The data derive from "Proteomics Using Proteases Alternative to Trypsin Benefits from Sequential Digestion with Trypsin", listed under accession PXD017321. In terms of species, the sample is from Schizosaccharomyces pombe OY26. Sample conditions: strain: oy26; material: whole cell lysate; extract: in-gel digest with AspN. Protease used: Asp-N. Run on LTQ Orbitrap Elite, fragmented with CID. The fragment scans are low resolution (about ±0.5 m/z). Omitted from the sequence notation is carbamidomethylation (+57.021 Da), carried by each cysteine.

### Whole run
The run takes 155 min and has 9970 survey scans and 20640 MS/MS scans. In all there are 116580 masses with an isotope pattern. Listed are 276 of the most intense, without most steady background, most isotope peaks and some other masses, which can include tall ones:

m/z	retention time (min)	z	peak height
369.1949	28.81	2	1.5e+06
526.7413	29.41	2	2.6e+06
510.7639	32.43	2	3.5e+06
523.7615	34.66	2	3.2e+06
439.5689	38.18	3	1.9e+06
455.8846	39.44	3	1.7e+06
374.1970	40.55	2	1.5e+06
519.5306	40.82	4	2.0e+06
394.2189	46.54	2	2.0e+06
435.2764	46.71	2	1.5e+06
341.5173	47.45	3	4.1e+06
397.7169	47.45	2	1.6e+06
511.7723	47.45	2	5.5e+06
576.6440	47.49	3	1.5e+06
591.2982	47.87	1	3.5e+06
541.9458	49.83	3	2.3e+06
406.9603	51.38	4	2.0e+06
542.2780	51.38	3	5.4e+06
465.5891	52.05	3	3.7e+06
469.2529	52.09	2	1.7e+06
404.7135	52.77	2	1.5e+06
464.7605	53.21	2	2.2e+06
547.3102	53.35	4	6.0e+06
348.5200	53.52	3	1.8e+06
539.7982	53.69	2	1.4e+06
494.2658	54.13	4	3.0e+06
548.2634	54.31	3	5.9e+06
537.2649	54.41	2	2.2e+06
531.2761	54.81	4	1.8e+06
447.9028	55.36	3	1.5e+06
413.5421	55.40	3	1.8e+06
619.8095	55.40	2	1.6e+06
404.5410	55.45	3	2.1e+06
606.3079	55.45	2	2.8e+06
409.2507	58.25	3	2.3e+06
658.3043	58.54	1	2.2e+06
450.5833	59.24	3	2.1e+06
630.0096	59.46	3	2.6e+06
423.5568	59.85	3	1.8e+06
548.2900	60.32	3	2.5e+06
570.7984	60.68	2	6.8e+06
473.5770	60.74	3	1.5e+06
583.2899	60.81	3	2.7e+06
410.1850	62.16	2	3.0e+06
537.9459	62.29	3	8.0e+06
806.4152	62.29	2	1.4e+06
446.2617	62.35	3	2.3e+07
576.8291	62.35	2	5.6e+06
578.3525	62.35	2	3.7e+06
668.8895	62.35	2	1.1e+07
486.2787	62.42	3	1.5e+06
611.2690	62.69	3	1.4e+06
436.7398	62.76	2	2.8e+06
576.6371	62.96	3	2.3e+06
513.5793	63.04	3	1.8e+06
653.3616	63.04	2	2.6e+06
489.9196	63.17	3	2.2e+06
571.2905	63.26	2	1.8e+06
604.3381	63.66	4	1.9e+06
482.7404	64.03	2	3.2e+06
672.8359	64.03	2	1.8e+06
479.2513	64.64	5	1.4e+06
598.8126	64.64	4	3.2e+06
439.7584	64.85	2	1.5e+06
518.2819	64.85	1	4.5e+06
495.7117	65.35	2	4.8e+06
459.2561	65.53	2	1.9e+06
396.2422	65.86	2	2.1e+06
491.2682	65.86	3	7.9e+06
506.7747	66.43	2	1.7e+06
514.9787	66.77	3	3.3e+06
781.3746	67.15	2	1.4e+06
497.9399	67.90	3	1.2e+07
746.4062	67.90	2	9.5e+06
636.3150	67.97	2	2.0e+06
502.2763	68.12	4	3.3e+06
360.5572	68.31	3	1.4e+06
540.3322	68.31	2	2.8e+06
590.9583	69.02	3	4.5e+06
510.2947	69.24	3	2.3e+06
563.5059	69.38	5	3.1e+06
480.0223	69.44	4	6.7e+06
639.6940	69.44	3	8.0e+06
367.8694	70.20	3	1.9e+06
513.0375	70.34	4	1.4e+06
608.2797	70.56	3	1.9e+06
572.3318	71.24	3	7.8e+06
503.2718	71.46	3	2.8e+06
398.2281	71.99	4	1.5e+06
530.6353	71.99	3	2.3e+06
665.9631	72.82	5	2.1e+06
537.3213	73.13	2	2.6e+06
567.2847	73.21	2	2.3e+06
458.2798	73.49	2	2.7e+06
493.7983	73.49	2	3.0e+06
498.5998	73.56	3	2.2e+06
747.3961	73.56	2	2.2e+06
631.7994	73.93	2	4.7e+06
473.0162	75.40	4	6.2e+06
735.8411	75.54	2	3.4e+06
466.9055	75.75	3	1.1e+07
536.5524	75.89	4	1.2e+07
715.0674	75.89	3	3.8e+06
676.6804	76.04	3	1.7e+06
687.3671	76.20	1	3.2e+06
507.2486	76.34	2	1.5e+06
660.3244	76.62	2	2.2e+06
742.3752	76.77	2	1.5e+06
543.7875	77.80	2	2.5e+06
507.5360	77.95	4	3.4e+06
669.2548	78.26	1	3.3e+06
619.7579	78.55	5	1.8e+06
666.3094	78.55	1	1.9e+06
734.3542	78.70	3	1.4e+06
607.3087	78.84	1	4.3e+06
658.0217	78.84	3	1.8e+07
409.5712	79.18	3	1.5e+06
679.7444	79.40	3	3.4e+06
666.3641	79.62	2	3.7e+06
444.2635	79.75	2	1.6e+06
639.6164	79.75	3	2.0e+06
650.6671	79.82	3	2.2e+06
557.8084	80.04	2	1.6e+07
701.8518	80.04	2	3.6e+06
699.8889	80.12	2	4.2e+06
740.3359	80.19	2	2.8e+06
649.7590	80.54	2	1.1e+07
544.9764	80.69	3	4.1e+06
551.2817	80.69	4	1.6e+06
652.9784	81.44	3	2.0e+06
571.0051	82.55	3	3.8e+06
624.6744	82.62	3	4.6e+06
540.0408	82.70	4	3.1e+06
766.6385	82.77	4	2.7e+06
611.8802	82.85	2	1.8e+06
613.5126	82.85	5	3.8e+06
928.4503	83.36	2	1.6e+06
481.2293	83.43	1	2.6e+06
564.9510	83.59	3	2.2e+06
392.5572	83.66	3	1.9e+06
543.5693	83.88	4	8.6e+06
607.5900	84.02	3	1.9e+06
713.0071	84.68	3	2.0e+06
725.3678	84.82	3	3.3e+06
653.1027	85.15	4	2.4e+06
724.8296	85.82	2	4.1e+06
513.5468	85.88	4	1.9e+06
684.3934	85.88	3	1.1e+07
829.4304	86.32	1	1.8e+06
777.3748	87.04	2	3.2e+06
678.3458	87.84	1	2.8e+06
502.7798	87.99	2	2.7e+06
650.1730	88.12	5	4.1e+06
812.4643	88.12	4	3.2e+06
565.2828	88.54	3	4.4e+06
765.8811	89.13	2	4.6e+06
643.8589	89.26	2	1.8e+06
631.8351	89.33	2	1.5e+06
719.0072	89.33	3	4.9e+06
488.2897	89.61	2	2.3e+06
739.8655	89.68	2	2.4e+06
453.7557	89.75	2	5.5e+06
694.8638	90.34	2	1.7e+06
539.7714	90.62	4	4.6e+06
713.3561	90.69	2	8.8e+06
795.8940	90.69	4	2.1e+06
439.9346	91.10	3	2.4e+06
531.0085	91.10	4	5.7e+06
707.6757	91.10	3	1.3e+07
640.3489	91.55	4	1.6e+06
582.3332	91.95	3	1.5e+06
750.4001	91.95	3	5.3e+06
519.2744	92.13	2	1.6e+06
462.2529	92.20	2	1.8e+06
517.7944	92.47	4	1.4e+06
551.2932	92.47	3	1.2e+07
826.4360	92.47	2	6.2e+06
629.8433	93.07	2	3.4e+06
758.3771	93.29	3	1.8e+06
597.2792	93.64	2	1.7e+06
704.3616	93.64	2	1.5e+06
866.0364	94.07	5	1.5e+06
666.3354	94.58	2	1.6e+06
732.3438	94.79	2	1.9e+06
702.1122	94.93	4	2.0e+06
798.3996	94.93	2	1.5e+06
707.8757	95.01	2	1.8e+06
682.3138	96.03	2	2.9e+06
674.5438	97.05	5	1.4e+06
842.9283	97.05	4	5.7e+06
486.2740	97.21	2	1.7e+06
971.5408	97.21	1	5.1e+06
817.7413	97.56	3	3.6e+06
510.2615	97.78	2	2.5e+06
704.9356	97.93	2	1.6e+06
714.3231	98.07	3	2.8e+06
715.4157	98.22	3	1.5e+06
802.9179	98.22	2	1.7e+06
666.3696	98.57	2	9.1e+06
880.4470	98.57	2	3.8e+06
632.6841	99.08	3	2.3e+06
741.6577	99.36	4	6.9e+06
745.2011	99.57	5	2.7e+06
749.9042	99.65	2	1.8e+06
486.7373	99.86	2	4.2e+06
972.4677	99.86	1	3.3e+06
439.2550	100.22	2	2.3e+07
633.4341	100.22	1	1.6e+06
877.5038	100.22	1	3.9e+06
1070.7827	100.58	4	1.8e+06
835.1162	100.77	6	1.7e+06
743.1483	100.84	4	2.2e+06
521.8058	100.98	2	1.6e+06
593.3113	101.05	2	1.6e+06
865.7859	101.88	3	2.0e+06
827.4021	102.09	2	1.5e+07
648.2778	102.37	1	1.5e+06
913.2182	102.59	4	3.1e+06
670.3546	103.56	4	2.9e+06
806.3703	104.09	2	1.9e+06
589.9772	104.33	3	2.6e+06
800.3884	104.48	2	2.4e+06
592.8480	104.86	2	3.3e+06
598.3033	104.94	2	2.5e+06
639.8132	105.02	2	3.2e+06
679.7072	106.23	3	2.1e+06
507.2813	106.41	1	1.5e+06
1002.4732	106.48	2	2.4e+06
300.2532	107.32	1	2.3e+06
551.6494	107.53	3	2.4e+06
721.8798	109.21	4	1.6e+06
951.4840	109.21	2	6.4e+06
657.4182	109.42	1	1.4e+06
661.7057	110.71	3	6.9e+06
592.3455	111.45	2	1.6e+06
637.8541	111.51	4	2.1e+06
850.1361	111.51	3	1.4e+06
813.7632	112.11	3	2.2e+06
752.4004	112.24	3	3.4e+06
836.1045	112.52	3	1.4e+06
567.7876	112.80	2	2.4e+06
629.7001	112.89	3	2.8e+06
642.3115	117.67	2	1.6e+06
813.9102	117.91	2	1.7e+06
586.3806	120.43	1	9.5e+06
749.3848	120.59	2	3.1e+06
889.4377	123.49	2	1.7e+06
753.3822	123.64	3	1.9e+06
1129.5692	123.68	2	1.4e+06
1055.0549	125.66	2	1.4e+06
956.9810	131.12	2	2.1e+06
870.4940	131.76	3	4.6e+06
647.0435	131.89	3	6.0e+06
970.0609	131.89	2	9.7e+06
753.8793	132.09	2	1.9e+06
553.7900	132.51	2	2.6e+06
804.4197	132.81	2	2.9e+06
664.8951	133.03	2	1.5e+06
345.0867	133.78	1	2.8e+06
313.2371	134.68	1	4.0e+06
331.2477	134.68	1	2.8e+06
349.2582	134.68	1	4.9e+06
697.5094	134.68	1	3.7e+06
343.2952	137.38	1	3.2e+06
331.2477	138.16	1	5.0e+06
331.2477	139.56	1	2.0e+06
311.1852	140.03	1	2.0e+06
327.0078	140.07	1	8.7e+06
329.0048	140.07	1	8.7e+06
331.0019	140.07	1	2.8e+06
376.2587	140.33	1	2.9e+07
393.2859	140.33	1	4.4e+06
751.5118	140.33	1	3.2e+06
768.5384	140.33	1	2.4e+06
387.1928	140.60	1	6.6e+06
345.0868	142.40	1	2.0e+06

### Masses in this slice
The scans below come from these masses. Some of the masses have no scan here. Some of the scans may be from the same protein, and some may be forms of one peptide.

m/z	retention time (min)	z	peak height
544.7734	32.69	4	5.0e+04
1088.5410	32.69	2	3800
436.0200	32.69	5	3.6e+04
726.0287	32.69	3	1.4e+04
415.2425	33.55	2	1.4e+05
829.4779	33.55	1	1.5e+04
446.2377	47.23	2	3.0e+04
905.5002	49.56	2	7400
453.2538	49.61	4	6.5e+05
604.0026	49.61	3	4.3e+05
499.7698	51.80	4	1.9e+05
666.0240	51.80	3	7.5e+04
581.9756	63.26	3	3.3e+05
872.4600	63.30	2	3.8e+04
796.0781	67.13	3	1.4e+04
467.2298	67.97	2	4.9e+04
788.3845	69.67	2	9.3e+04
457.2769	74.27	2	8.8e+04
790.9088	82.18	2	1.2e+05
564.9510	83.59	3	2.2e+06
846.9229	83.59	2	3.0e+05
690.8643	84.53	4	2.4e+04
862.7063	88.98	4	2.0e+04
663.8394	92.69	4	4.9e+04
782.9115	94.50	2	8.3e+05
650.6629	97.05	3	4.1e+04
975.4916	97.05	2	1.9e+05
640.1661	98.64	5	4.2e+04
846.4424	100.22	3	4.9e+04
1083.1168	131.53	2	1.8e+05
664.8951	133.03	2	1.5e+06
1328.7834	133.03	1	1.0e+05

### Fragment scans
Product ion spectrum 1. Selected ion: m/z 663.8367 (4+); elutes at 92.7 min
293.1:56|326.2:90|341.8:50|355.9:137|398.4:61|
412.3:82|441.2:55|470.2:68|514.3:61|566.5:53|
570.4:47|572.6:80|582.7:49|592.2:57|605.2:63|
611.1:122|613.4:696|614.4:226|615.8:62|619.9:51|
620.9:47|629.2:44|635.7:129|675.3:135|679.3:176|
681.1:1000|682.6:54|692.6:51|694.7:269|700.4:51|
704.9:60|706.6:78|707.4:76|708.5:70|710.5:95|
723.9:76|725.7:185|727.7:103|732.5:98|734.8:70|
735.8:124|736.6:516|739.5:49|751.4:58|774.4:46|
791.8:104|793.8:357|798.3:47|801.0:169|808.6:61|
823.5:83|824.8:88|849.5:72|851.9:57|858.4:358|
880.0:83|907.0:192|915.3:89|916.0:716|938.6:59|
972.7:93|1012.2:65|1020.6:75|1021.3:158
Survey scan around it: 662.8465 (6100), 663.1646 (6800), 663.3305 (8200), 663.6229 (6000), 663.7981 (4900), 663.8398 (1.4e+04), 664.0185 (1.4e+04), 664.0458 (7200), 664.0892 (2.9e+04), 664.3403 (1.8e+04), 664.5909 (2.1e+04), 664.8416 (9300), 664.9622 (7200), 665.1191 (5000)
Explained peaks: y(6) 808.6; y(10)^2 635.7; y(11)^2 +S 679.3; y(12)^2 +N 735.8; y(14)^2 +DE 858.4; y(14)^3 572.6; y(15)^2 +D 915.3; y(17)^2 +PL 1020.6; y(17)^3 681.1; b(4) 514.3; b(5) +V 613.4; b(6) +P 710.5; b(6)^2 355.9; b(7) +L 823.5; b(7)^2 412.3; b(8) +D 938.6; b(5) 13C 614.4
Candidates, best first:
* DERIVPLDDENSNYALCKKLIF, probability 99%
From: Probable 6-phosphogluconolactonase (SPCC16C4.10, O74455)

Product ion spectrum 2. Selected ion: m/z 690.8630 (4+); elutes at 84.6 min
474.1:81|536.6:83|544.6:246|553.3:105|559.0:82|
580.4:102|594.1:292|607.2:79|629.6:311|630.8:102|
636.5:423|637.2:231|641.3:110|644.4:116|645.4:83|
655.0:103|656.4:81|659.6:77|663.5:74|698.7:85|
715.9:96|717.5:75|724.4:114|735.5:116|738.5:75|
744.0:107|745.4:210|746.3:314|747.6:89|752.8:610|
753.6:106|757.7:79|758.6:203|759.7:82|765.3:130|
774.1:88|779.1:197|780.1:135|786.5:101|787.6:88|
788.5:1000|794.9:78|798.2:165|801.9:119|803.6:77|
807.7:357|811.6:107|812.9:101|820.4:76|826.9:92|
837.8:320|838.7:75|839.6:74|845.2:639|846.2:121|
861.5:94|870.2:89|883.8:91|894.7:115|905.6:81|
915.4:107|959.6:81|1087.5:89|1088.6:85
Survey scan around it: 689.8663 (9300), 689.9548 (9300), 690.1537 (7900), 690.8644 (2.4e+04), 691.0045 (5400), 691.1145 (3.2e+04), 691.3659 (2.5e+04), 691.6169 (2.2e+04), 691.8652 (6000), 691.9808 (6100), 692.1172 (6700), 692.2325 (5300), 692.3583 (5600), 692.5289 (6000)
Explained peaks: y(13)^2 636.5; y(15)^2 +MT 752.8; y(17)^2 +VA 837.8; y(24)^3 845.2; b(9) 1087.5; b(9)^2 544.6; b(10)^2 +V 594.1; b(11)^2 +A 629.6; b(13)^2 +MT 745.4; b(14)^2 +G 774.1; b(5)-18 580.4
Candidates, best first:
* DILQQRGYLVAMTGDGVNDAPSLKKA, probability 90%
From: Plasma membrane ATPase 1 (pma1, P09627) (or a close relative)

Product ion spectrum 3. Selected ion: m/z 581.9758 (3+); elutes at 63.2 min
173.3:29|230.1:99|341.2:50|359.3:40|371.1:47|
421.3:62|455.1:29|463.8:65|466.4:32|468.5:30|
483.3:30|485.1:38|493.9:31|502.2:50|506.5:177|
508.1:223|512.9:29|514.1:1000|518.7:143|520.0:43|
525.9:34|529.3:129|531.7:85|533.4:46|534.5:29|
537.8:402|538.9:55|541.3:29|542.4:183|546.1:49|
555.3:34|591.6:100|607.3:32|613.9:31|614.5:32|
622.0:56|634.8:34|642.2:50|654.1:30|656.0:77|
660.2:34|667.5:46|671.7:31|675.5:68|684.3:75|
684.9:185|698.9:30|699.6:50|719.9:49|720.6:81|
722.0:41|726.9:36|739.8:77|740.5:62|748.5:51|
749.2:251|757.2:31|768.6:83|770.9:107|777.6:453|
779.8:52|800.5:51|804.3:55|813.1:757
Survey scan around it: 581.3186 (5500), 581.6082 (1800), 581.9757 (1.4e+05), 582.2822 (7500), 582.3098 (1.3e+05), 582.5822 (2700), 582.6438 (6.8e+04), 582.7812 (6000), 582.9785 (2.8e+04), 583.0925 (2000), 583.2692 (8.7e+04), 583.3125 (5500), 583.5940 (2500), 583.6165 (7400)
Explained peaks: y(7) 660.2; b(4) 371.1; b(7) +LKK 740.5; b(10)^2 +ADT 514.1; b(15)^2 749.2; b(16)^2 +G 777.6; b(16)^3 518.7; b(17)^2 +A 813.1; y(3)-18 230.1; y(6)-18 529.3; y(17)-18^3 537.8; b(16)-18^2 768.6; y(16)-17^2 or y(16)-18^2 770.9
Candidates, best first:
* DAPSLKKADTGIAVEGAT, probability 99%
From: Plasma membrane ATPase 1 (pma1, P09627)

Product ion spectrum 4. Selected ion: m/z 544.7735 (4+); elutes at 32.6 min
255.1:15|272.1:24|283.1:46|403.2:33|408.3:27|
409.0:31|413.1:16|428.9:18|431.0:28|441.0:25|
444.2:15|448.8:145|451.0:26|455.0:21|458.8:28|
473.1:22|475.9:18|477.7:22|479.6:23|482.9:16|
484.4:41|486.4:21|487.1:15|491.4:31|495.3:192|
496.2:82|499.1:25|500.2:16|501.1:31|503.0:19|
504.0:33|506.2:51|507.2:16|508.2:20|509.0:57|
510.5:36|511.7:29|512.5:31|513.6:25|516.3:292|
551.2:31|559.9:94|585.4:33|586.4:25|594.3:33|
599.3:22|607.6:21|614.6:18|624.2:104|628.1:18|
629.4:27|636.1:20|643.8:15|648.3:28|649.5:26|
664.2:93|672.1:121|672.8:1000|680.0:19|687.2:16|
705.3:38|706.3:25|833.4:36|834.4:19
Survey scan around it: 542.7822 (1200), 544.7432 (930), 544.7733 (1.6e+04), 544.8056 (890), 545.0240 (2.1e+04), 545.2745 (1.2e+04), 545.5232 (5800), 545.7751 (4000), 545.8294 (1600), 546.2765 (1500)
Explained peaks: y(8)^2 495.3; y(9)^2 +E 559.9; y(10)^2 +K 624.2; y(11)^2 +P 672.8; y(11)^3 448.8; b(2) +DR 272.1; b(3) +M 403.2; b(5) +MN 648.3; b(6) +G 705.3; b(7) +K 833.4; y(11)-17^2 664.2; b(4)-18 516.3; b(7) 13C 834.4
Candidates, best first:
* DRMMNGKPKESRNQRSIE, probability 99%
From: Plasma membrane ATPase 1 (pma1, P09627)

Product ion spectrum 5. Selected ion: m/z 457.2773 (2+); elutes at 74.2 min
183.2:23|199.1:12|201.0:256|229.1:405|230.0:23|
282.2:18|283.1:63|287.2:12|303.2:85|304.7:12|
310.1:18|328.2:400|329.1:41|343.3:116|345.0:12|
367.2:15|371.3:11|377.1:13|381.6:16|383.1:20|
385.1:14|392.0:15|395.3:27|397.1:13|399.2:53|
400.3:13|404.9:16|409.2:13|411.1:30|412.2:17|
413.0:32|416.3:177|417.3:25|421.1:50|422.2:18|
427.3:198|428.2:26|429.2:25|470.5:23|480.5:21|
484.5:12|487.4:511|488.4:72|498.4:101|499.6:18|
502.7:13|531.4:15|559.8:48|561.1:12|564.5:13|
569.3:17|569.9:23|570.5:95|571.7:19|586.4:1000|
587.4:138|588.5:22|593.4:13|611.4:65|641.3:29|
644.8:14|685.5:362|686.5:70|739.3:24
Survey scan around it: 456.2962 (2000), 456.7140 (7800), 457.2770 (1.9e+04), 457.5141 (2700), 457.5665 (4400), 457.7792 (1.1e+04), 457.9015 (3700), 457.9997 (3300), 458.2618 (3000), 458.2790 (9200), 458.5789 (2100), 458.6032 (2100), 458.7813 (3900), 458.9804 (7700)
Explained peaks: y(2) +QR 303.2; y(3) +L 416.3; y(4) +A 487.4; y(5) +V 586.4; y(6) +V 685.5; y(6)^2 343.3; b(2) +DL 229.1; b(3) +V 328.2; b(4) +V 427.3; b(5) +A 498.4; b(6) +L 611.4; b(7) +Q 739.3; a(2) 201.0; y(3) 13C 417.3; b(4) 13C 428.2; y(4) 13C 488.4; y(5) 13C 587.4; y(6) 13C 686.5
Candidates, best first:
* DLVVALQR, probability 99%
From: Plasma membrane ATPase 1 (pma1, P09627)

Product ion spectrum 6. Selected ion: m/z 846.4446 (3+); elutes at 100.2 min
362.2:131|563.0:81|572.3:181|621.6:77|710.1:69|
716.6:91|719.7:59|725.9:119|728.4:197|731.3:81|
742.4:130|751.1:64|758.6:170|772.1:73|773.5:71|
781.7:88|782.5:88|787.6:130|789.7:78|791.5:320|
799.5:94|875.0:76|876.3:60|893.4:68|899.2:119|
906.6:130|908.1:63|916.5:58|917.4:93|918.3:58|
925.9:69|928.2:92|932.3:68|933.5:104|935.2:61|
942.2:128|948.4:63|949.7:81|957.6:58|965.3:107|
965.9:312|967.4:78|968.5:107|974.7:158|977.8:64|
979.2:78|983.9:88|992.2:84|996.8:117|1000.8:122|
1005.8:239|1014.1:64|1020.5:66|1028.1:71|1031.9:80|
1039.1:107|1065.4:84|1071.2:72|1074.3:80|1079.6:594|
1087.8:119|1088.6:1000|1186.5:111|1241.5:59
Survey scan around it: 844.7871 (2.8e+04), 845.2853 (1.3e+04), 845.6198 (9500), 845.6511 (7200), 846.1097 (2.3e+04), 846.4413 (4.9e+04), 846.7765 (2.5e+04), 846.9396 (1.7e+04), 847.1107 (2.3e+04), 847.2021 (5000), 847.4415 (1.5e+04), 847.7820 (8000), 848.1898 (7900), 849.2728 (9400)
Explained peaks: y(3) +PVF 362.2; y(7) 789.7; y(18)^2 1000.8; y(19)^2 +E 1065.4; b(7) 906.6; b(8) +V 1005.8; b(10)^2 +HV 621.6; b(13)^2 +FAN 787.6; b(17)^2 974.7; b(21)^2 1186.5; b(21)^3 791.5; b(17)-18^2 965.9
Candidates, best first:
* DEYEKQLVHVFANSSTVKVPVF selected as M+1, probability 80%
* DEYEKQLVHVFAN[Deamidated]SSTVKVPVF, probability 15%
From: Probable 6-phosphogluconolactonase (SPCC16C4.10, O74455)

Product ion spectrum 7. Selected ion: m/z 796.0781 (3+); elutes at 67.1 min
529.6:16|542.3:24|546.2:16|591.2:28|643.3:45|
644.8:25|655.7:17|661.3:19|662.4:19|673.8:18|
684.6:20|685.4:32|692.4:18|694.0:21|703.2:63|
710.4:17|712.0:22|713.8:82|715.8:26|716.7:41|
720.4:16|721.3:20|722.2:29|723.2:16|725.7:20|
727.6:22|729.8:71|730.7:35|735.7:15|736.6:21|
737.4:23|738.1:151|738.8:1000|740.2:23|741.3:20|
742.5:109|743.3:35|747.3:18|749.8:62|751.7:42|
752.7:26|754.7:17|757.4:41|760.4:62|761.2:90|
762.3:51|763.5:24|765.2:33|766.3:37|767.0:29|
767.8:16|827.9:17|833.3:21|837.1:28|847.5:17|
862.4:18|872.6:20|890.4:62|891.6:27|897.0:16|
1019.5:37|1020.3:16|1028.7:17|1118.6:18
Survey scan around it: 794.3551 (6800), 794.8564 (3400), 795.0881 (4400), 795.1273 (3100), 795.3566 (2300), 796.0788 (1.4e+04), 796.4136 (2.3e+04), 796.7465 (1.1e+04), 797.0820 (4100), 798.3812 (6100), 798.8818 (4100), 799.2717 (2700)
Explained peaks: y(9) 833.3; y(10) +G 890.4; y(11) +E 1019.5; b(22)^3 713.8; y(11) 13C 1020.3
Candidates, best first:
* DAPSLKKADTGIAVEGATDAARSAA, probability 90%
From: Plasma membrane ATPase 1 (pma1, P09627)

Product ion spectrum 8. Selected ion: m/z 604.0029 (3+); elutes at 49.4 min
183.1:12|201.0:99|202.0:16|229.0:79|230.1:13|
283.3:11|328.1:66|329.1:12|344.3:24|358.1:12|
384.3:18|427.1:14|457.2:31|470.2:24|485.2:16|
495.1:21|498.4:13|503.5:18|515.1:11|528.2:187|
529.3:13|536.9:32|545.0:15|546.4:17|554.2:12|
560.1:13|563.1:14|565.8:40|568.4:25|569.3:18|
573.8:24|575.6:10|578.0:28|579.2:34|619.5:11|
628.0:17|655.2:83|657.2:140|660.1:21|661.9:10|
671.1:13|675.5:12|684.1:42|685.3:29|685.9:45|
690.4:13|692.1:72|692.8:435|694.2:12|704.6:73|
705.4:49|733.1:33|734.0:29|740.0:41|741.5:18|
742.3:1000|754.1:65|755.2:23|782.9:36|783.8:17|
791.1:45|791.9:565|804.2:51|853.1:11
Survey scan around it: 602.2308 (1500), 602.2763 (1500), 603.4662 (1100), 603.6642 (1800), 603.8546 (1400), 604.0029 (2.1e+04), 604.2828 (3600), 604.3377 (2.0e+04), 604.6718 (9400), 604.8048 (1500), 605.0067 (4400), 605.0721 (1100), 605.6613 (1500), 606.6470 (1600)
Against scan 5, this peptide measures about 896.45 Da heavier. Shared peaks include scan 5's b(2) and b(3). Shifted by that mass, divided by the ion's charge: scan 5's y(6)^2 to 791.9 (y(14)^2 here).
Explained peaks: y(4) 470.2; y(11)^2 657.2; y(12)^2 +A 692.8; y(13)^2 +V 742.3; y(14)^2 +V 791.9; y(14)^3 528.2; b(2) +DL 229.0; b(3) +V 328.1; b(14)^2 804.2; a(2) 201.0
Candidates, best first:
* DLVVALQRTSTRHEKG, probability 90%
From: Plasma membrane ATPase 1 (pma1, P09627)

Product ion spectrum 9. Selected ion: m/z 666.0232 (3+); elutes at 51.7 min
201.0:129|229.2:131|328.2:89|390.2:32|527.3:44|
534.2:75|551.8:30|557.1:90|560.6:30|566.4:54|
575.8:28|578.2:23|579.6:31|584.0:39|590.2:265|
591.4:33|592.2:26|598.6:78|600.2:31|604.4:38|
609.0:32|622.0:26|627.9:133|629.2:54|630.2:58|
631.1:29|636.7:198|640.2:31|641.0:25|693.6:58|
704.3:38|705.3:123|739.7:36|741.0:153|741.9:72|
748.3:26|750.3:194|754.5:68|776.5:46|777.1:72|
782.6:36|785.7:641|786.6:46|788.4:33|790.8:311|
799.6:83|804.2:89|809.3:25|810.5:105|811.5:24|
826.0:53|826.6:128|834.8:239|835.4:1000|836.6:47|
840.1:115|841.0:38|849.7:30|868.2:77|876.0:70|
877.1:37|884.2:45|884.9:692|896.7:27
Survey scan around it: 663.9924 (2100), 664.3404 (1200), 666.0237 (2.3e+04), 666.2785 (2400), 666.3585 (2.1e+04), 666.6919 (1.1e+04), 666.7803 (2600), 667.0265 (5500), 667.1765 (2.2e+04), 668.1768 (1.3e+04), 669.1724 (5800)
Relative to scan 8, the neutral mass is about 186.06 Da heavier. Recurring here: scan 8's b(2), b(3) and b(14)^2. Shifted by that mass, divided by the ion's charge: that scan's y(11)^2 to 750.3 (y(13)^2 here), y(12)^2 to 785.7 (y(14)^2 here), y(14)^2 to 884.9 (y(16)^2 here), y(14)^3 to 590.2 (y(16)^3 here).
Explained peaks: y(4) 390.2; y(13)^2 750.3; y(14)^2 +A 785.7; y(15)^2 +V 834.8; y(15)^3 557.1; y(16)^2 +V 884.9; y(16)^3 590.2; y(17)^3 +L 627.9; b(2) +DL 229.2; b(3) +V 328.2; b(14)^2 804.2; b(17)^3 +KGD 636.7; y(13)-18^2 741.0; a(2) 201.0
Candidates, best first:
* DLVVALQRTSTRHEKGDA, probability 99%
From: Plasma membrane ATPase 1 (pma1, P09627)

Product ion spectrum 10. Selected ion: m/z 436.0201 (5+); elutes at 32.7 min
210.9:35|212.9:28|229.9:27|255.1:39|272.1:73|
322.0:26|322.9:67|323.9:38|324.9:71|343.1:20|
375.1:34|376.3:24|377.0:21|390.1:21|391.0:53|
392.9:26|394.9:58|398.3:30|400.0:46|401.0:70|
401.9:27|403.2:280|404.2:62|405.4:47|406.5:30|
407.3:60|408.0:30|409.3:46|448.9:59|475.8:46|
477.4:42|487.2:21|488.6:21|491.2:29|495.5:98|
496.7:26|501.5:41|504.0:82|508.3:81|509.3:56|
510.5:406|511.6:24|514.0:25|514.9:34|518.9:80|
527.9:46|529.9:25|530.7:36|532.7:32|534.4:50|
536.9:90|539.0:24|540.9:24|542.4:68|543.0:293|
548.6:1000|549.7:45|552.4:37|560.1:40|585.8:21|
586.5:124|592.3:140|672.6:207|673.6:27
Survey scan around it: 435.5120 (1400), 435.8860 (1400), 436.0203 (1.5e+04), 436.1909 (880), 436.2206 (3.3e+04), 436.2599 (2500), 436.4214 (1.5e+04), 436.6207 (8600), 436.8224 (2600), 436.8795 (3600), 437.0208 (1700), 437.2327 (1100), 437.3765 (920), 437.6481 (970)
The same neutral mass as scan 4, in a different charge state and at about the same time. The peaks in common include that scan's b(2), b(3), y(8)^2 and y(11)^2.
Explained peaks: y(8)^2 495.5; y(11)^2 +PKE 672.6; y(13)^3 +GK 510.5; y(14)^3 +N 548.6; y(15)^3 +M 592.3; b(2) +DR 272.1; b(3) +M 403.2; b(3) 13C 404.2
Candidates, best first:
* DRMMNGKPKESRNQRSIE, probability 99%
From: Plasma membrane ATPase 1 (pma1, P09627)

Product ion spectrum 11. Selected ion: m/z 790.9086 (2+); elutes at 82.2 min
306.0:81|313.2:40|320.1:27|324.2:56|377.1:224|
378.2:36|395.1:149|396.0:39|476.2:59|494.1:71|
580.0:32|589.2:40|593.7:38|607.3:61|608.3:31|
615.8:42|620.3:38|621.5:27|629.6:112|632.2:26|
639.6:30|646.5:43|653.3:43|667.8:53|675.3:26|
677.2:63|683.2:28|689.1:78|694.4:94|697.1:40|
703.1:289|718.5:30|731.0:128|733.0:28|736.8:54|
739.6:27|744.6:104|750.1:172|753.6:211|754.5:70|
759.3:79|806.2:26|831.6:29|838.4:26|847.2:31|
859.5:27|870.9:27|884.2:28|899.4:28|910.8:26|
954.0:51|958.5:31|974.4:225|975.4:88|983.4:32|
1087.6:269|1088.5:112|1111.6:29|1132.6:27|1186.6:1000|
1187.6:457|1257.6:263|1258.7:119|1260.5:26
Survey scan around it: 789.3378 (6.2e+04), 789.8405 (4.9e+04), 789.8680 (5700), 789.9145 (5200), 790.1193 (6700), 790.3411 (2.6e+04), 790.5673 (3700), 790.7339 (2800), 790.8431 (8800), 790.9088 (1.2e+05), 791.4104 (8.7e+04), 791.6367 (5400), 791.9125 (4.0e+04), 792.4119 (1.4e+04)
Explained peaks: y(4) 395.1; y(5) +V 494.1; y(6) +L 607.3; y(9) +RGY 983.4; y(10) +Q 1111.6; b(8) 974.4; b(9) +L 1087.6; b(10) +V 1186.6; b(11) +A 1257.6; b(11)^2 629.6; b(12)^2 +M[Oxidation] 703.1; b(13)^2 +T 753.6; y(3)-18 306.0; y(4)-18 377.1; y(5)-18 476.2; y(6)-18 589.2; y(4)-18 13C 378.2; y(4) 13C 396.0; y(6) 13C 608.3; b(8) 13C 975.4; b(9) 13C 1088.5; b(10) 13C 1187.6; b(11) 13C 1258.7
Candidates, best first:
* DILQQRGYLVAM[Oxidation]TG, probability 99%
From: Plasma membrane ATPase 1 (pma1, P09627) (or a close relative)

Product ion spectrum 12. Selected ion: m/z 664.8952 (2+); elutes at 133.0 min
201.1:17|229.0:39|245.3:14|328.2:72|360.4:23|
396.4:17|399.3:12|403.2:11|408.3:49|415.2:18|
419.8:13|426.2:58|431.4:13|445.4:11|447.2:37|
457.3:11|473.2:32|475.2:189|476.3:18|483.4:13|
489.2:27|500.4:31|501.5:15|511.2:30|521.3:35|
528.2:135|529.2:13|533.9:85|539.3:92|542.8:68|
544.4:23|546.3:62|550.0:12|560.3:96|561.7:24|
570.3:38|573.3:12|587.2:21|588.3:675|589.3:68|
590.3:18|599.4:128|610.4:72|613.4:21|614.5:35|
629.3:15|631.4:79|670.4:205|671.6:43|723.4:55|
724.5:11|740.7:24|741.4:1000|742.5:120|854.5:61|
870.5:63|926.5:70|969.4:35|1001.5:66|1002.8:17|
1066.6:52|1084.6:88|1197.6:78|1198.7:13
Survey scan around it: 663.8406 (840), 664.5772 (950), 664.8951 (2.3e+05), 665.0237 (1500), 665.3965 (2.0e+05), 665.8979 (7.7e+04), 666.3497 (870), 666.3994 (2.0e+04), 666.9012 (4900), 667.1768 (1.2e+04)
Explained peaks: y(4) 403.2; y(7) +PGL 670.4; y(8) +A 741.4; y(9) +L 854.5; y(10) +F 1001.5; b(2) +DI 229.0; b(3) +V 328.2; b(4) +F 475.2; b(5) +L 588.3; b(9) 926.5; b(11) +SA 1084.6; b(12) +I 1197.6; y(8)-18 723.4; b(4)-18 457.3; b(5)-18 570.3; b(11)-18 1066.6; a(2) 201.1; a(4) 447.2; a(5) 560.3; a(6) 631.4; b(4) 13C 476.3; b(5) 13C 589.3; y(8)-18 13C 724.5; y(8) 13C 742.5; b(12) 13C 1198.7
Candidates, best first:
* DIVFLAPGLSAII, probability 99%
From: Plasma membrane ATPase 1 (pma1, P09627) (or a close relative)

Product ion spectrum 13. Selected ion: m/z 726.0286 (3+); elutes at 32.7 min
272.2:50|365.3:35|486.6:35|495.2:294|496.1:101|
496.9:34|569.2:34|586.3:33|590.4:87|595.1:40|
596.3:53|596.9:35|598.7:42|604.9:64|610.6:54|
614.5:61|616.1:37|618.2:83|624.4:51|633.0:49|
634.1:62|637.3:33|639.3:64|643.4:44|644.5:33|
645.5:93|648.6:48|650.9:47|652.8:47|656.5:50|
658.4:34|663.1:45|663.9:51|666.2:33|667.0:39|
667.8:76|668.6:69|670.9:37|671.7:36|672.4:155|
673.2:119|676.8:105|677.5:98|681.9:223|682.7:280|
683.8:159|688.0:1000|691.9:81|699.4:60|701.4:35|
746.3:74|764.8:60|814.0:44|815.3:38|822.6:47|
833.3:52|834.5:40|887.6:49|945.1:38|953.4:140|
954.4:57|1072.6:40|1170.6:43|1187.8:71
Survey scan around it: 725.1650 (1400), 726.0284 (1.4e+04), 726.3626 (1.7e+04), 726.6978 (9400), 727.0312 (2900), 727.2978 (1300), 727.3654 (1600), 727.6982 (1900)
Same neutral mass as scan 10, in a different charge state and at about the same time. Shared peaks include that scan's b(2), y(8)^2 and y(11)^2.
Explained peaks: y(6) 746.3; y(8)^2 +SR 495.2; y(11)^2 +PKE 672.4; y(15)^2 887.6; y(16)^2 +M 953.4; y(17)^3 +R 688.0; b(2) +DR 272.2; b(7) 833.3; b(10) +PKE 1187.8; y(17)-18^3 681.9; b(7)-18 815.3
Candidates, best first:
* DRMMNGKPKESRNQRSIE, probability 90%
From: Plasma membrane ATPase 1 (pma1, P09627)

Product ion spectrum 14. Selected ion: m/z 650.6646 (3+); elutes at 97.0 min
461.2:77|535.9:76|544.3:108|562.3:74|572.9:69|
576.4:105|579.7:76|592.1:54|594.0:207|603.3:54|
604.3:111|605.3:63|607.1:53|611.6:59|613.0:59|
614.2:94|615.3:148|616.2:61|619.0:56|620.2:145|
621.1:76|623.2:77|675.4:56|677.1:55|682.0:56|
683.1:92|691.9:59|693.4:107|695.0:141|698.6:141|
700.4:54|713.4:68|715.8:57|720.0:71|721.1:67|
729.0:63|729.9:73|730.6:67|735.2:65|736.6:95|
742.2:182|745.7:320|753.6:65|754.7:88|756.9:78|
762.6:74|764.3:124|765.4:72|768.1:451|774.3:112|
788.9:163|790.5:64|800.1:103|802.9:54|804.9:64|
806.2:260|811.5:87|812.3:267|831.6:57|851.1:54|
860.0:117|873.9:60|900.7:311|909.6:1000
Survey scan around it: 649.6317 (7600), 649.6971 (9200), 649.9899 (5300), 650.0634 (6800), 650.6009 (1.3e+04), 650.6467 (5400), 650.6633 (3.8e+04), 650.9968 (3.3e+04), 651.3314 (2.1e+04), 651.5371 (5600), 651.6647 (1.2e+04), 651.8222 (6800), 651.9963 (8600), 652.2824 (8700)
Compared with scan 2, this peptide measures about 810.45 Da lighter. The peaks in common include that scan's b(10)^2, b(13)^2 and b(14)^2.
Explained peaks: y(5) 461.2; y(6) +T 562.3; y(7) +M 693.4; y(8) +A 764.3; b(7) 811.5; b(10)^2 +YLV 594.0; b(12)^2 +AM 695.0; b(13)^2 +T 745.7; b(14)^2 +G 774.3; b(16)^2 +DG 860.0; b(17)^2 +V 909.6; b(17)-18^2 900.7; b(9)^2 or y(6)-18 544.3; b(13)-18^2 or b(6)-18 736.6; y(8) 13C 765.4
Candidates, best first:
* DILQQRGYLVAMTGDGVN, probability 99%
From: Plasma membrane ATPase 1 (pma1, P09627) (or a close relative)

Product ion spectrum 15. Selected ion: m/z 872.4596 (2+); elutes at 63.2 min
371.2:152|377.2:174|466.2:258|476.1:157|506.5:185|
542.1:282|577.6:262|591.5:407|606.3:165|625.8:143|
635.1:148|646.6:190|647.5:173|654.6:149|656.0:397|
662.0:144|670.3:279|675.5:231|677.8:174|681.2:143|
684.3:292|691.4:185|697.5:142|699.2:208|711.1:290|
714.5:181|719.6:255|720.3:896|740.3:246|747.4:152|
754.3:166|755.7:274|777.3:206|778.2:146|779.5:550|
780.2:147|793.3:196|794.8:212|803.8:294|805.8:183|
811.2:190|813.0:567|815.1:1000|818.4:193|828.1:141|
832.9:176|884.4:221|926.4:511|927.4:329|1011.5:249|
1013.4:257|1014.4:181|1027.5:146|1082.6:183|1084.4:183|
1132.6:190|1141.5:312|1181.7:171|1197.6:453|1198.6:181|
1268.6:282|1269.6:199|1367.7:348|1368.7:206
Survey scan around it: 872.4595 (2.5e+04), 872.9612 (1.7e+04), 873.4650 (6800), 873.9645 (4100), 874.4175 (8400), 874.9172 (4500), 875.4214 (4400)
Same neutral mass as scan 3, in a different charge state and at about the same time. Shared peaks include scan 3's b(4), b(7) and b(17)^2.
Explained peaks: y(4) 377.2; y(5) +V 476.1; y(9) 818.4; y(12) +KAD 1132.6; y(16)^2 779.5; y(17)^2 +A 815.1; b(4) 371.2; b(7) +LKK 740.3; b(8) +A 811.2; b(9) +D 926.4; b(10) +T 1027.5; b(11) +G 1084.4; b(12) +I 1197.6; b(13) +A 1268.6; b(14) +V 1367.7; b(17)^2 +EGA 813.0; b(5)-18 466.2; b(8)-18 793.3; b(9) 13C 927.4; b(12) 13C 1198.6; b(13) 13C 1269.6; b(14) 13C 1368.7
Candidates, best first:
* DAPSLKKADTGIAVEGAT, probability 99%
From: Plasma membrane ATPase 1 (pma1, P09627)

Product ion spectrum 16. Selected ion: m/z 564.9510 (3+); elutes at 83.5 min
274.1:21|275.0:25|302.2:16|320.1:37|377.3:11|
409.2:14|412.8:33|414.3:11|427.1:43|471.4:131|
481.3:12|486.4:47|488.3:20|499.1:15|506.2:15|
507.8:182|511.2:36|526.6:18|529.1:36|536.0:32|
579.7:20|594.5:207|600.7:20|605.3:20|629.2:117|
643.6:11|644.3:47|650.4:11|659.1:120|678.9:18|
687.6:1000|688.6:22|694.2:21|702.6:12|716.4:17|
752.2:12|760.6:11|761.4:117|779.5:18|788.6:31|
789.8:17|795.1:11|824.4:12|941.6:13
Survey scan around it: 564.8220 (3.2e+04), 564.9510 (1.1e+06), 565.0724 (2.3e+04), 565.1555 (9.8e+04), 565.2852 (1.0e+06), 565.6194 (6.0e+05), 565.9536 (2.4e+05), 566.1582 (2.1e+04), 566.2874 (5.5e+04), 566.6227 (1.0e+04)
Explained peaks: y(8)^2 471.4; y(10)^2 +VF 594.5; y(11)^2 +E 659.1; y(12)^2 +G 687.6; y(13)^2 +F 761.4; y(13)^3 507.8; b(3) +DGF 320.1; b(6) +GEV 605.3; b(14)^2 788.6; b(5)-18 488.3
Candidates, best first:
* DGFGEVFPQHKYAVV, probability 99%
From: Plasma membrane ATPase 1 (pma1, P09627)

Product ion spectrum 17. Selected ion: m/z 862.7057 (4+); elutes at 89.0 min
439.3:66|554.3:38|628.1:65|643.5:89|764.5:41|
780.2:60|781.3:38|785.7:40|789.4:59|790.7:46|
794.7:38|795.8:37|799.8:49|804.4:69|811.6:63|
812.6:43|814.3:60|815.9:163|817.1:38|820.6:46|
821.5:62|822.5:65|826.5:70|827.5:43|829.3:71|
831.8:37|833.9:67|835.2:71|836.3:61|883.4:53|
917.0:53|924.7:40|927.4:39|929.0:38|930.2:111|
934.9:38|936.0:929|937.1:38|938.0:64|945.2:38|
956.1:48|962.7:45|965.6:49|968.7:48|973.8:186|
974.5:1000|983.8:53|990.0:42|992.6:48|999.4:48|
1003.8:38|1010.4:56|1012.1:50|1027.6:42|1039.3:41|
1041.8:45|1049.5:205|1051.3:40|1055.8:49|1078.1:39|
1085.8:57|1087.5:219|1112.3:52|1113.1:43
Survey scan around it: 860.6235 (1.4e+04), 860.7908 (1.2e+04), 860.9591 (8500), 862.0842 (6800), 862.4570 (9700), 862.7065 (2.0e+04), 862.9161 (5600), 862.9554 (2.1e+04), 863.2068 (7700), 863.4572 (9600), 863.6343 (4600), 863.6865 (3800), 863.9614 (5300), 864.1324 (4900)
Explained peaks: y(6) 643.5; b(24)^3 936.0; b(25)^3 +D 973.8
Candidates, best first:
* DKFEGFDPKKIHTINPELLKENPIDPQNVA selected as M+1, probability 75%
From: Probable 6-phosphogluconolactonase (SPCC16C4.10, O74455), if the peptide is right

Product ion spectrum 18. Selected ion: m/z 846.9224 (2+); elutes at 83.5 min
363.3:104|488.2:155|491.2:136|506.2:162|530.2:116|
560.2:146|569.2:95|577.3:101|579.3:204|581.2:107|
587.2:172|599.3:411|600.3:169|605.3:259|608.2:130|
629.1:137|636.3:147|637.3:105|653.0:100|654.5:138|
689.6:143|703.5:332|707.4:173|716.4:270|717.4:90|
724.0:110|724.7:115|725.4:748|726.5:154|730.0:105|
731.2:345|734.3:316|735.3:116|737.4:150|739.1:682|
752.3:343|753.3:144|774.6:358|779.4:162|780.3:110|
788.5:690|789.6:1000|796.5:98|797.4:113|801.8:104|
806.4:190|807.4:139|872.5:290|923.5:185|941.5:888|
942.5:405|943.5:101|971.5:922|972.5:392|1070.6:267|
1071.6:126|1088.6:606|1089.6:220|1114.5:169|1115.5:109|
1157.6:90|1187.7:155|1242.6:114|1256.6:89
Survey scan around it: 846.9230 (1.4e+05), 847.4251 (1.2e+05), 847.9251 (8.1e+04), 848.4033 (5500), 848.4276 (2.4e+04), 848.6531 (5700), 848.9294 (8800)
Explained peaks: y(5) 579.3; y(6) +H 716.4; y(8) +PQ 941.5; y(9) +F 1088.6; y(10) +V 1187.7; y(14)^2 789.6; b(5) 506.2; b(6) +V 605.3; b(7) +F 752.3; b(10) +PQH 1114.5; b(11) +K 1242.6; b(12)^2 +Y 703.5; b(13)^2 +A 739.1; b(14)^2 +V 788.5; b(5)-18 488.2; b(6)-18 587.2; b(7)-18 734.3; a(6) 577.3; y(6) 13C 717.4; b(7)-18 13C 735.3; b(7) 13C 753.3; y(8) 13C 942.5; y(9) 13C 1089.6; b(10) 13C 1115.5
Candidates, best first:
* DGFGEVFPQHKYAVV, probability 99%
From: Plasma membrane ATPase 1 (pma1, P09627)

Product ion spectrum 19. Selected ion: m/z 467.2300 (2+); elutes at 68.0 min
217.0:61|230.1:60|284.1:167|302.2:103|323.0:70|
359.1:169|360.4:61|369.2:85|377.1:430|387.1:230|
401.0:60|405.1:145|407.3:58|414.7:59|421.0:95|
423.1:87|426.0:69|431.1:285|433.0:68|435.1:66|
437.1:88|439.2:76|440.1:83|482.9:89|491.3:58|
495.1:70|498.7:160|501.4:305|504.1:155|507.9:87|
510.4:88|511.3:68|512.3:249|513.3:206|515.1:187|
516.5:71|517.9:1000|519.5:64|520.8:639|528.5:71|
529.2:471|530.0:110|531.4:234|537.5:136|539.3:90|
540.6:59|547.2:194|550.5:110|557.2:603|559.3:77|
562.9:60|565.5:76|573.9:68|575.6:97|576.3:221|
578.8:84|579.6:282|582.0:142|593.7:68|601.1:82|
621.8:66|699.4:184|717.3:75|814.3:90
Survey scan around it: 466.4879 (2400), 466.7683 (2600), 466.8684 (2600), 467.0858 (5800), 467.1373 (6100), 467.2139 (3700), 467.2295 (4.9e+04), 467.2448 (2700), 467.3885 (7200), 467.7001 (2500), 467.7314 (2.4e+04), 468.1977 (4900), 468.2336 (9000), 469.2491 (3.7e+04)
Compared with scan 15, the neutral mass is about 810.46 Da lighter. The peaks in common include that scan's y(4). Moved by the same mass: that scan's b(10) to 217.0 (b(2) here), b(12) to 387.1 (b(4) here), b(14) to 557.2 (b(6) here).
Explained peaks: y(4) 377.1; y(6) +AV 547.2; y(8) +GI 717.3; b(2) +DT 217.0; b(4) +GI 387.1; b(6) +AV 557.2; b(9) +EGA 814.3; y(3)-18 230.1; b(4)-18 369.2; b(5)-18 440.1; b(6)-18 539.3; a(4) or y(4)-18 359.1
Candidates, best first:
* DTGIAVEGAT, probability 80%
From: Plasma membrane ATPase 1 (pma1, P09627), if the peptide is right

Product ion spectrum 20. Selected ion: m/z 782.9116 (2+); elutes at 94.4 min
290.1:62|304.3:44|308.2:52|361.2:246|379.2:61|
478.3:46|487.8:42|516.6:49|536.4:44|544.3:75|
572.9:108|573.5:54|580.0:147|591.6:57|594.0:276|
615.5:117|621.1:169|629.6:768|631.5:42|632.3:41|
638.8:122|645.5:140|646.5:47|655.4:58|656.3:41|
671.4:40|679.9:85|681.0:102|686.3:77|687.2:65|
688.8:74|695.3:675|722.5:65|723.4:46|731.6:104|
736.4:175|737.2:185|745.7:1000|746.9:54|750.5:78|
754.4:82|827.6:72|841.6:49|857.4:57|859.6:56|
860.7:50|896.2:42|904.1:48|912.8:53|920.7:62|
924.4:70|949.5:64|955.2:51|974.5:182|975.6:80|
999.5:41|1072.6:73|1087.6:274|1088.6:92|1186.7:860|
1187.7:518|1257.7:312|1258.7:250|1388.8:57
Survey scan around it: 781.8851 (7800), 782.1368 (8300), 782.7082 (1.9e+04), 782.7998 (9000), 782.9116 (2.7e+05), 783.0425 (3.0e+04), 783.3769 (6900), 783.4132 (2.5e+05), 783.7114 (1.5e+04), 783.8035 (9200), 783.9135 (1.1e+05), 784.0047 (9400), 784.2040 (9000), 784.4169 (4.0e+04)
Relative to scan 11, the neutral mass is about 15.99 Da lighter. Shared peaks include scan 11's b(8), b(9), b(10), b(11) and b(11)^2. Shifted by that mass, divided by the ion's charge: that scan's b(12)^2 to 695.3, b(13)^2 to 745.7, y(4) to 379.2, y(5) to 478.3.
Explained peaks: y(3) +MTG 308.2; y(4) +A 379.2; y(5) +V 478.3; b(8) 974.5; b(9) +L 1087.6; b(10) +V 1186.7; b(10)^2 594.0; b(11) +A 1257.7; b(11)^2 629.6; b(12) +M 1388.8; b(12)^2 695.3; b(13)^2 +T 745.7; y(3)-18 290.1; y(4)-18 361.2; y(9)-18 949.5; b(6)-18 or y(7)-18 736.4; y(7) or b(6) 754.4; b(8) 13C 975.6; b(9) 13C 1088.6; b(10) 13C 1187.7; b(11) 13C 1258.7
Candidates, best first:
* DILQQRGYLVAMTG, probability 99%
From: Plasma membrane ATPase 1 (pma1, P09627) (or a close relative)

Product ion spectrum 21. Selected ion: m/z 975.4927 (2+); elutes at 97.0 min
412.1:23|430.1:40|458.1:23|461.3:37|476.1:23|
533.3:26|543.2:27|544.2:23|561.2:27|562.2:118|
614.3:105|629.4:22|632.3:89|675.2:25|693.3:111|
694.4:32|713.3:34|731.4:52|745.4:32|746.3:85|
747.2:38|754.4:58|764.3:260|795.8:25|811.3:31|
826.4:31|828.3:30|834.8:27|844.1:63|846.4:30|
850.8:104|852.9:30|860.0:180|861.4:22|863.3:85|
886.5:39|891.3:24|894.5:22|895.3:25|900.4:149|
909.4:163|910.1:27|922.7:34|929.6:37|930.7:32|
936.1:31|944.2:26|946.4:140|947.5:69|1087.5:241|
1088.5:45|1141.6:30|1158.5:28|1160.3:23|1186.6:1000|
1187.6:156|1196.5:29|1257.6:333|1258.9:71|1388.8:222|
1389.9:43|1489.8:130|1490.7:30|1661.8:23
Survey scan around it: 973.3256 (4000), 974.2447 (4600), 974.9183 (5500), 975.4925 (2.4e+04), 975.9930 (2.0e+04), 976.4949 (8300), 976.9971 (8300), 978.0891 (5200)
Same neutral mass as scan 14, at another charge and at about the same time. The peaks in common include scan 14's b(7), b(16)^2, y(5), y(6), y(7) and y(8).
Explained peaks: y(5) 461.3; y(6) +T 562.2; y(7) +M 693.3; y(8) +A 764.3; y(9) +V 863.3; y(12) +GYL 1196.5; y(16)^2 861.4; b(6) 754.4; b(7) +G 811.3; b(9) +YL 1087.5; b(10) +V 1186.6; b(11) +A 1257.6; b(12) +M 1388.8; b(13) +T 1489.8; b(15) +GD 1661.8; b(16)^2 +G 860.0; y(7)-18 675.2; y(8)-18 746.3; y(9)-17 846.4; b(17)-18^2 900.4; a(8) 946.4; y(7) 13C 694.4; b(9) 13C 1088.5; b(10) 13C 1187.6; b(12) 13C 1389.9; b(13) 13C 1490.7
Candidates, best first:
* DILQQRGYLVAMTGDGVN, probability 99%
From: Plasma membrane ATPase 1 (pma1, P09627) (or a close relative)

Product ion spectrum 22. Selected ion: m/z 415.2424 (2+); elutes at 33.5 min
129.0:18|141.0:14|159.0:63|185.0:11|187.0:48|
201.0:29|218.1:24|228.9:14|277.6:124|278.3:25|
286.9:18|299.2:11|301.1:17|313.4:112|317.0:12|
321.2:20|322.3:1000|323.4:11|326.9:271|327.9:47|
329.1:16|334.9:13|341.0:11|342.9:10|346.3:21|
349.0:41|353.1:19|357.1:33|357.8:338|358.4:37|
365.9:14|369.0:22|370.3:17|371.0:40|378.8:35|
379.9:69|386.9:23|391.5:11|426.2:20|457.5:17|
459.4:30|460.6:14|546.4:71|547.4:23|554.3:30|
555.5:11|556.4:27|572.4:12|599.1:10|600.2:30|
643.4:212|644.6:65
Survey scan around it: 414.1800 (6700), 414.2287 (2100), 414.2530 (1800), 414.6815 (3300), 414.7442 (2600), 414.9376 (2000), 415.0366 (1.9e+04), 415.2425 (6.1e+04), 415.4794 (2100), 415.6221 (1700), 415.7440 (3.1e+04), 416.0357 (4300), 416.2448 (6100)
Compared with scan 15, this peptide measures about 914.43 Da lighter. Shifted by that mass, divided by the ion's charge: scan 15's y(12) to 218.1 (y(2) here), y(16)^2 to 322.3 (y(6)^2 here), y(17)^2 to 357.8 (y(7)^2 here).
Explained peaks: y(2) +KA 218.1; y(3) +K 346.3; y(4) +L 459.4; y(5) +S 546.4; y(6) +P 643.4; y(6)^2 322.3; y(7)^2 +A 357.8; b(2) +DA 187.0; y(2)-17 201.0; y(6)-18^2 313.4; a(2) 159.0; y(5) 13C 547.4; y(6) 13C 644.6
Candidates, best first:
* DAPSLKKA, probability 98%
From: Plasma membrane ATPase 1 (pma1, P09627) (or a close relative)

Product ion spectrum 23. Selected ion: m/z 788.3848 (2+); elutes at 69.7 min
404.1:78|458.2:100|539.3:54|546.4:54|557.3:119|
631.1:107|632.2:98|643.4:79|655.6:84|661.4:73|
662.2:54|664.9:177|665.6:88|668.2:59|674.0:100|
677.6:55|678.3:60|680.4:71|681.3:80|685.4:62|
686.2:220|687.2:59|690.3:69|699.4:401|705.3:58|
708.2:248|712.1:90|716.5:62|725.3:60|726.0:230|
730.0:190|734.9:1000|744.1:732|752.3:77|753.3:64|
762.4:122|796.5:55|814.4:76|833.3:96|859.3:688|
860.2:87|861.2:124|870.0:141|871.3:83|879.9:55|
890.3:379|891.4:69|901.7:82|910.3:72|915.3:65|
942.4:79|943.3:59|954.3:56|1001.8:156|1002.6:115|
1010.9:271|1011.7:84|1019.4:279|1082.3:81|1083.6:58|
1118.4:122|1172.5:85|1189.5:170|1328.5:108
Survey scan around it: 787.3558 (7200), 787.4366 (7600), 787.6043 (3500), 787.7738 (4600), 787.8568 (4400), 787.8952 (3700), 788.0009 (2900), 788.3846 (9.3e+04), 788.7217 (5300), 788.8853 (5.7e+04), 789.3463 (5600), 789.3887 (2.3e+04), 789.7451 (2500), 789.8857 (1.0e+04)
Relative to scan 7, the neutral mass is about 810.46 Da lighter. The peaks in common include that scan's y(9), y(10) and y(11).
Explained peaks: y(4) 404.1; y(8) 762.4; y(9) +A 833.3; y(10) +G 890.3; y(11) +E 1019.4; y(12) +V 1118.4; y(13) +A 1189.5; y(15)^2 +GI 680.4; b(5) 458.2; b(6) +V 557.3; b(7) +E 686.2; b(9) +GA 814.4; b(10) +T 915.3; b(13) +DAA 1172.5; b(14) +R 1328.5; b(14)^2 664.9; b(15)^2 +S 708.2; b(16)^2 +A 744.1; b(6)-18 539.3; b(7)-18 668.2; b(8)-18 725.3; b(12)-18 1083.6; b(15)-18^2 699.4; b(16)-18^2 734.9; b(7) 13C 687.2; y(10) 13C 891.4
Candidates, best first:
* DTGIAVEGATDAARSAA, probability 99%
From: Plasma membrane ATPase 1 (pma1, P09627)

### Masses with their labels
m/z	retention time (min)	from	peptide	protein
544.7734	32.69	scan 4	DRMMNGKPKESRNQRSIE	pma1
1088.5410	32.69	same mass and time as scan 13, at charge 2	DRMMNGKPKESRNQRSIE	pma1
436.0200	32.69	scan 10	DRMMNGKPKESRNQRSIE	pma1
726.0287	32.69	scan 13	DRMMNGKPKESRNQRSIE	pma1
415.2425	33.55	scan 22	DAPSLKKA	pma1 (or a close relative)
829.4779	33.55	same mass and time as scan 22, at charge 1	DAPSLKKA	pma1 (or a close relative)
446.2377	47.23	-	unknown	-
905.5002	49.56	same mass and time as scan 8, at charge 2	DLVVALQRTSTRHEKG	pma1
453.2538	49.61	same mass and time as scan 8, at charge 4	DLVVALQRTSTRHEKG	pma1
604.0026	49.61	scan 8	DLVVALQRTSTRHEKG	pma1
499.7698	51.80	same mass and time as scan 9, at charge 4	DLVVALQRTSTRHEKGDA	pma1
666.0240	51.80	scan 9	DLVVALQRTSTRHEKGDA	pma1
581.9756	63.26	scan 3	DAPSLKKADTGIAVEGAT	pma1
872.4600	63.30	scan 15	DAPSLKKADTGIAVEGAT	pma1
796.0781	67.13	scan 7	DAPSLKKADTGIAVEGATDAARSAA	pma1
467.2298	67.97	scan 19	DTGIAVEGAT (uncertain)	pma1, if the peptide is right
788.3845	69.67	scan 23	DTGIAVEGATDAARSAA	pma1
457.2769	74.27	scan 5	DLVVALQR	pma1
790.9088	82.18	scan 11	DILQQRGYLVAM[Oxidation]TG	pma1 (or a close relative)
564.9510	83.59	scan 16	DGFGEVFPQHKYAVV	pma1
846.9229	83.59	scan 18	DGFGEVFPQHKYAVV	pma1
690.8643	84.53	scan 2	DILQQRGYLVAMTGDGVNDAPSLKKA	pma1 (or a close relative)
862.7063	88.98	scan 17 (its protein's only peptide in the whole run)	DKFEGFDPKKIHTINPELLKENPIDPQNVA selected as M+1 (uncertain)	SPCC16C4.10, if the peptide is right (rests on one peptide)
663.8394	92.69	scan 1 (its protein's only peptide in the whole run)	DERIVPLDDENSNYALCKKLIF	SPCC16C4.10 (rests on one peptide)
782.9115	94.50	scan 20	DILQQRGYLVAMTG	pma1 (or a close relative)
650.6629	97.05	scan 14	DILQQRGYLVAMTGDGVN	pma1 (or a close relative)
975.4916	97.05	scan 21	DILQQRGYLVAMTGDGVN	pma1 (or a close relative)
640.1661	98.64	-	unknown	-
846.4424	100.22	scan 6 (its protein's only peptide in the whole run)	DEYEKQLVHVFANSSTVKVPVF selected as M+1 (uncertain)	SPCC16C4.10 (rests on one peptide)
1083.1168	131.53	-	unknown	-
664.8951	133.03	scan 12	DIVFLAPGLSAII	pma1 (or a close relative)
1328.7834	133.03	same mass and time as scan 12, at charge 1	DIVFLAPGLSAII	pma1 (or a close relative)

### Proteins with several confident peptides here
- Scans 1 and 6: 2 peptides of Probable 6-phosphogluconolactonase (SPCC16C4.10, O74455). These scans cover residues 68-89 and 120-141 of its 257 residues. Scan 17 may belong here too.
- Scans 2, 3, 4, 5, 7, 8, 9, 10, 11, 12, 13, 14, 15, 16, 18, 20, 21, 22 and 23: 13 peptides of Plasma membrane ATPase 1 (pma1, P09627). These scans cover residues 603-673 and 884-919 of its 919 residues. 5 of the peptides could also come from a close relative. Scan 19 may belong here too.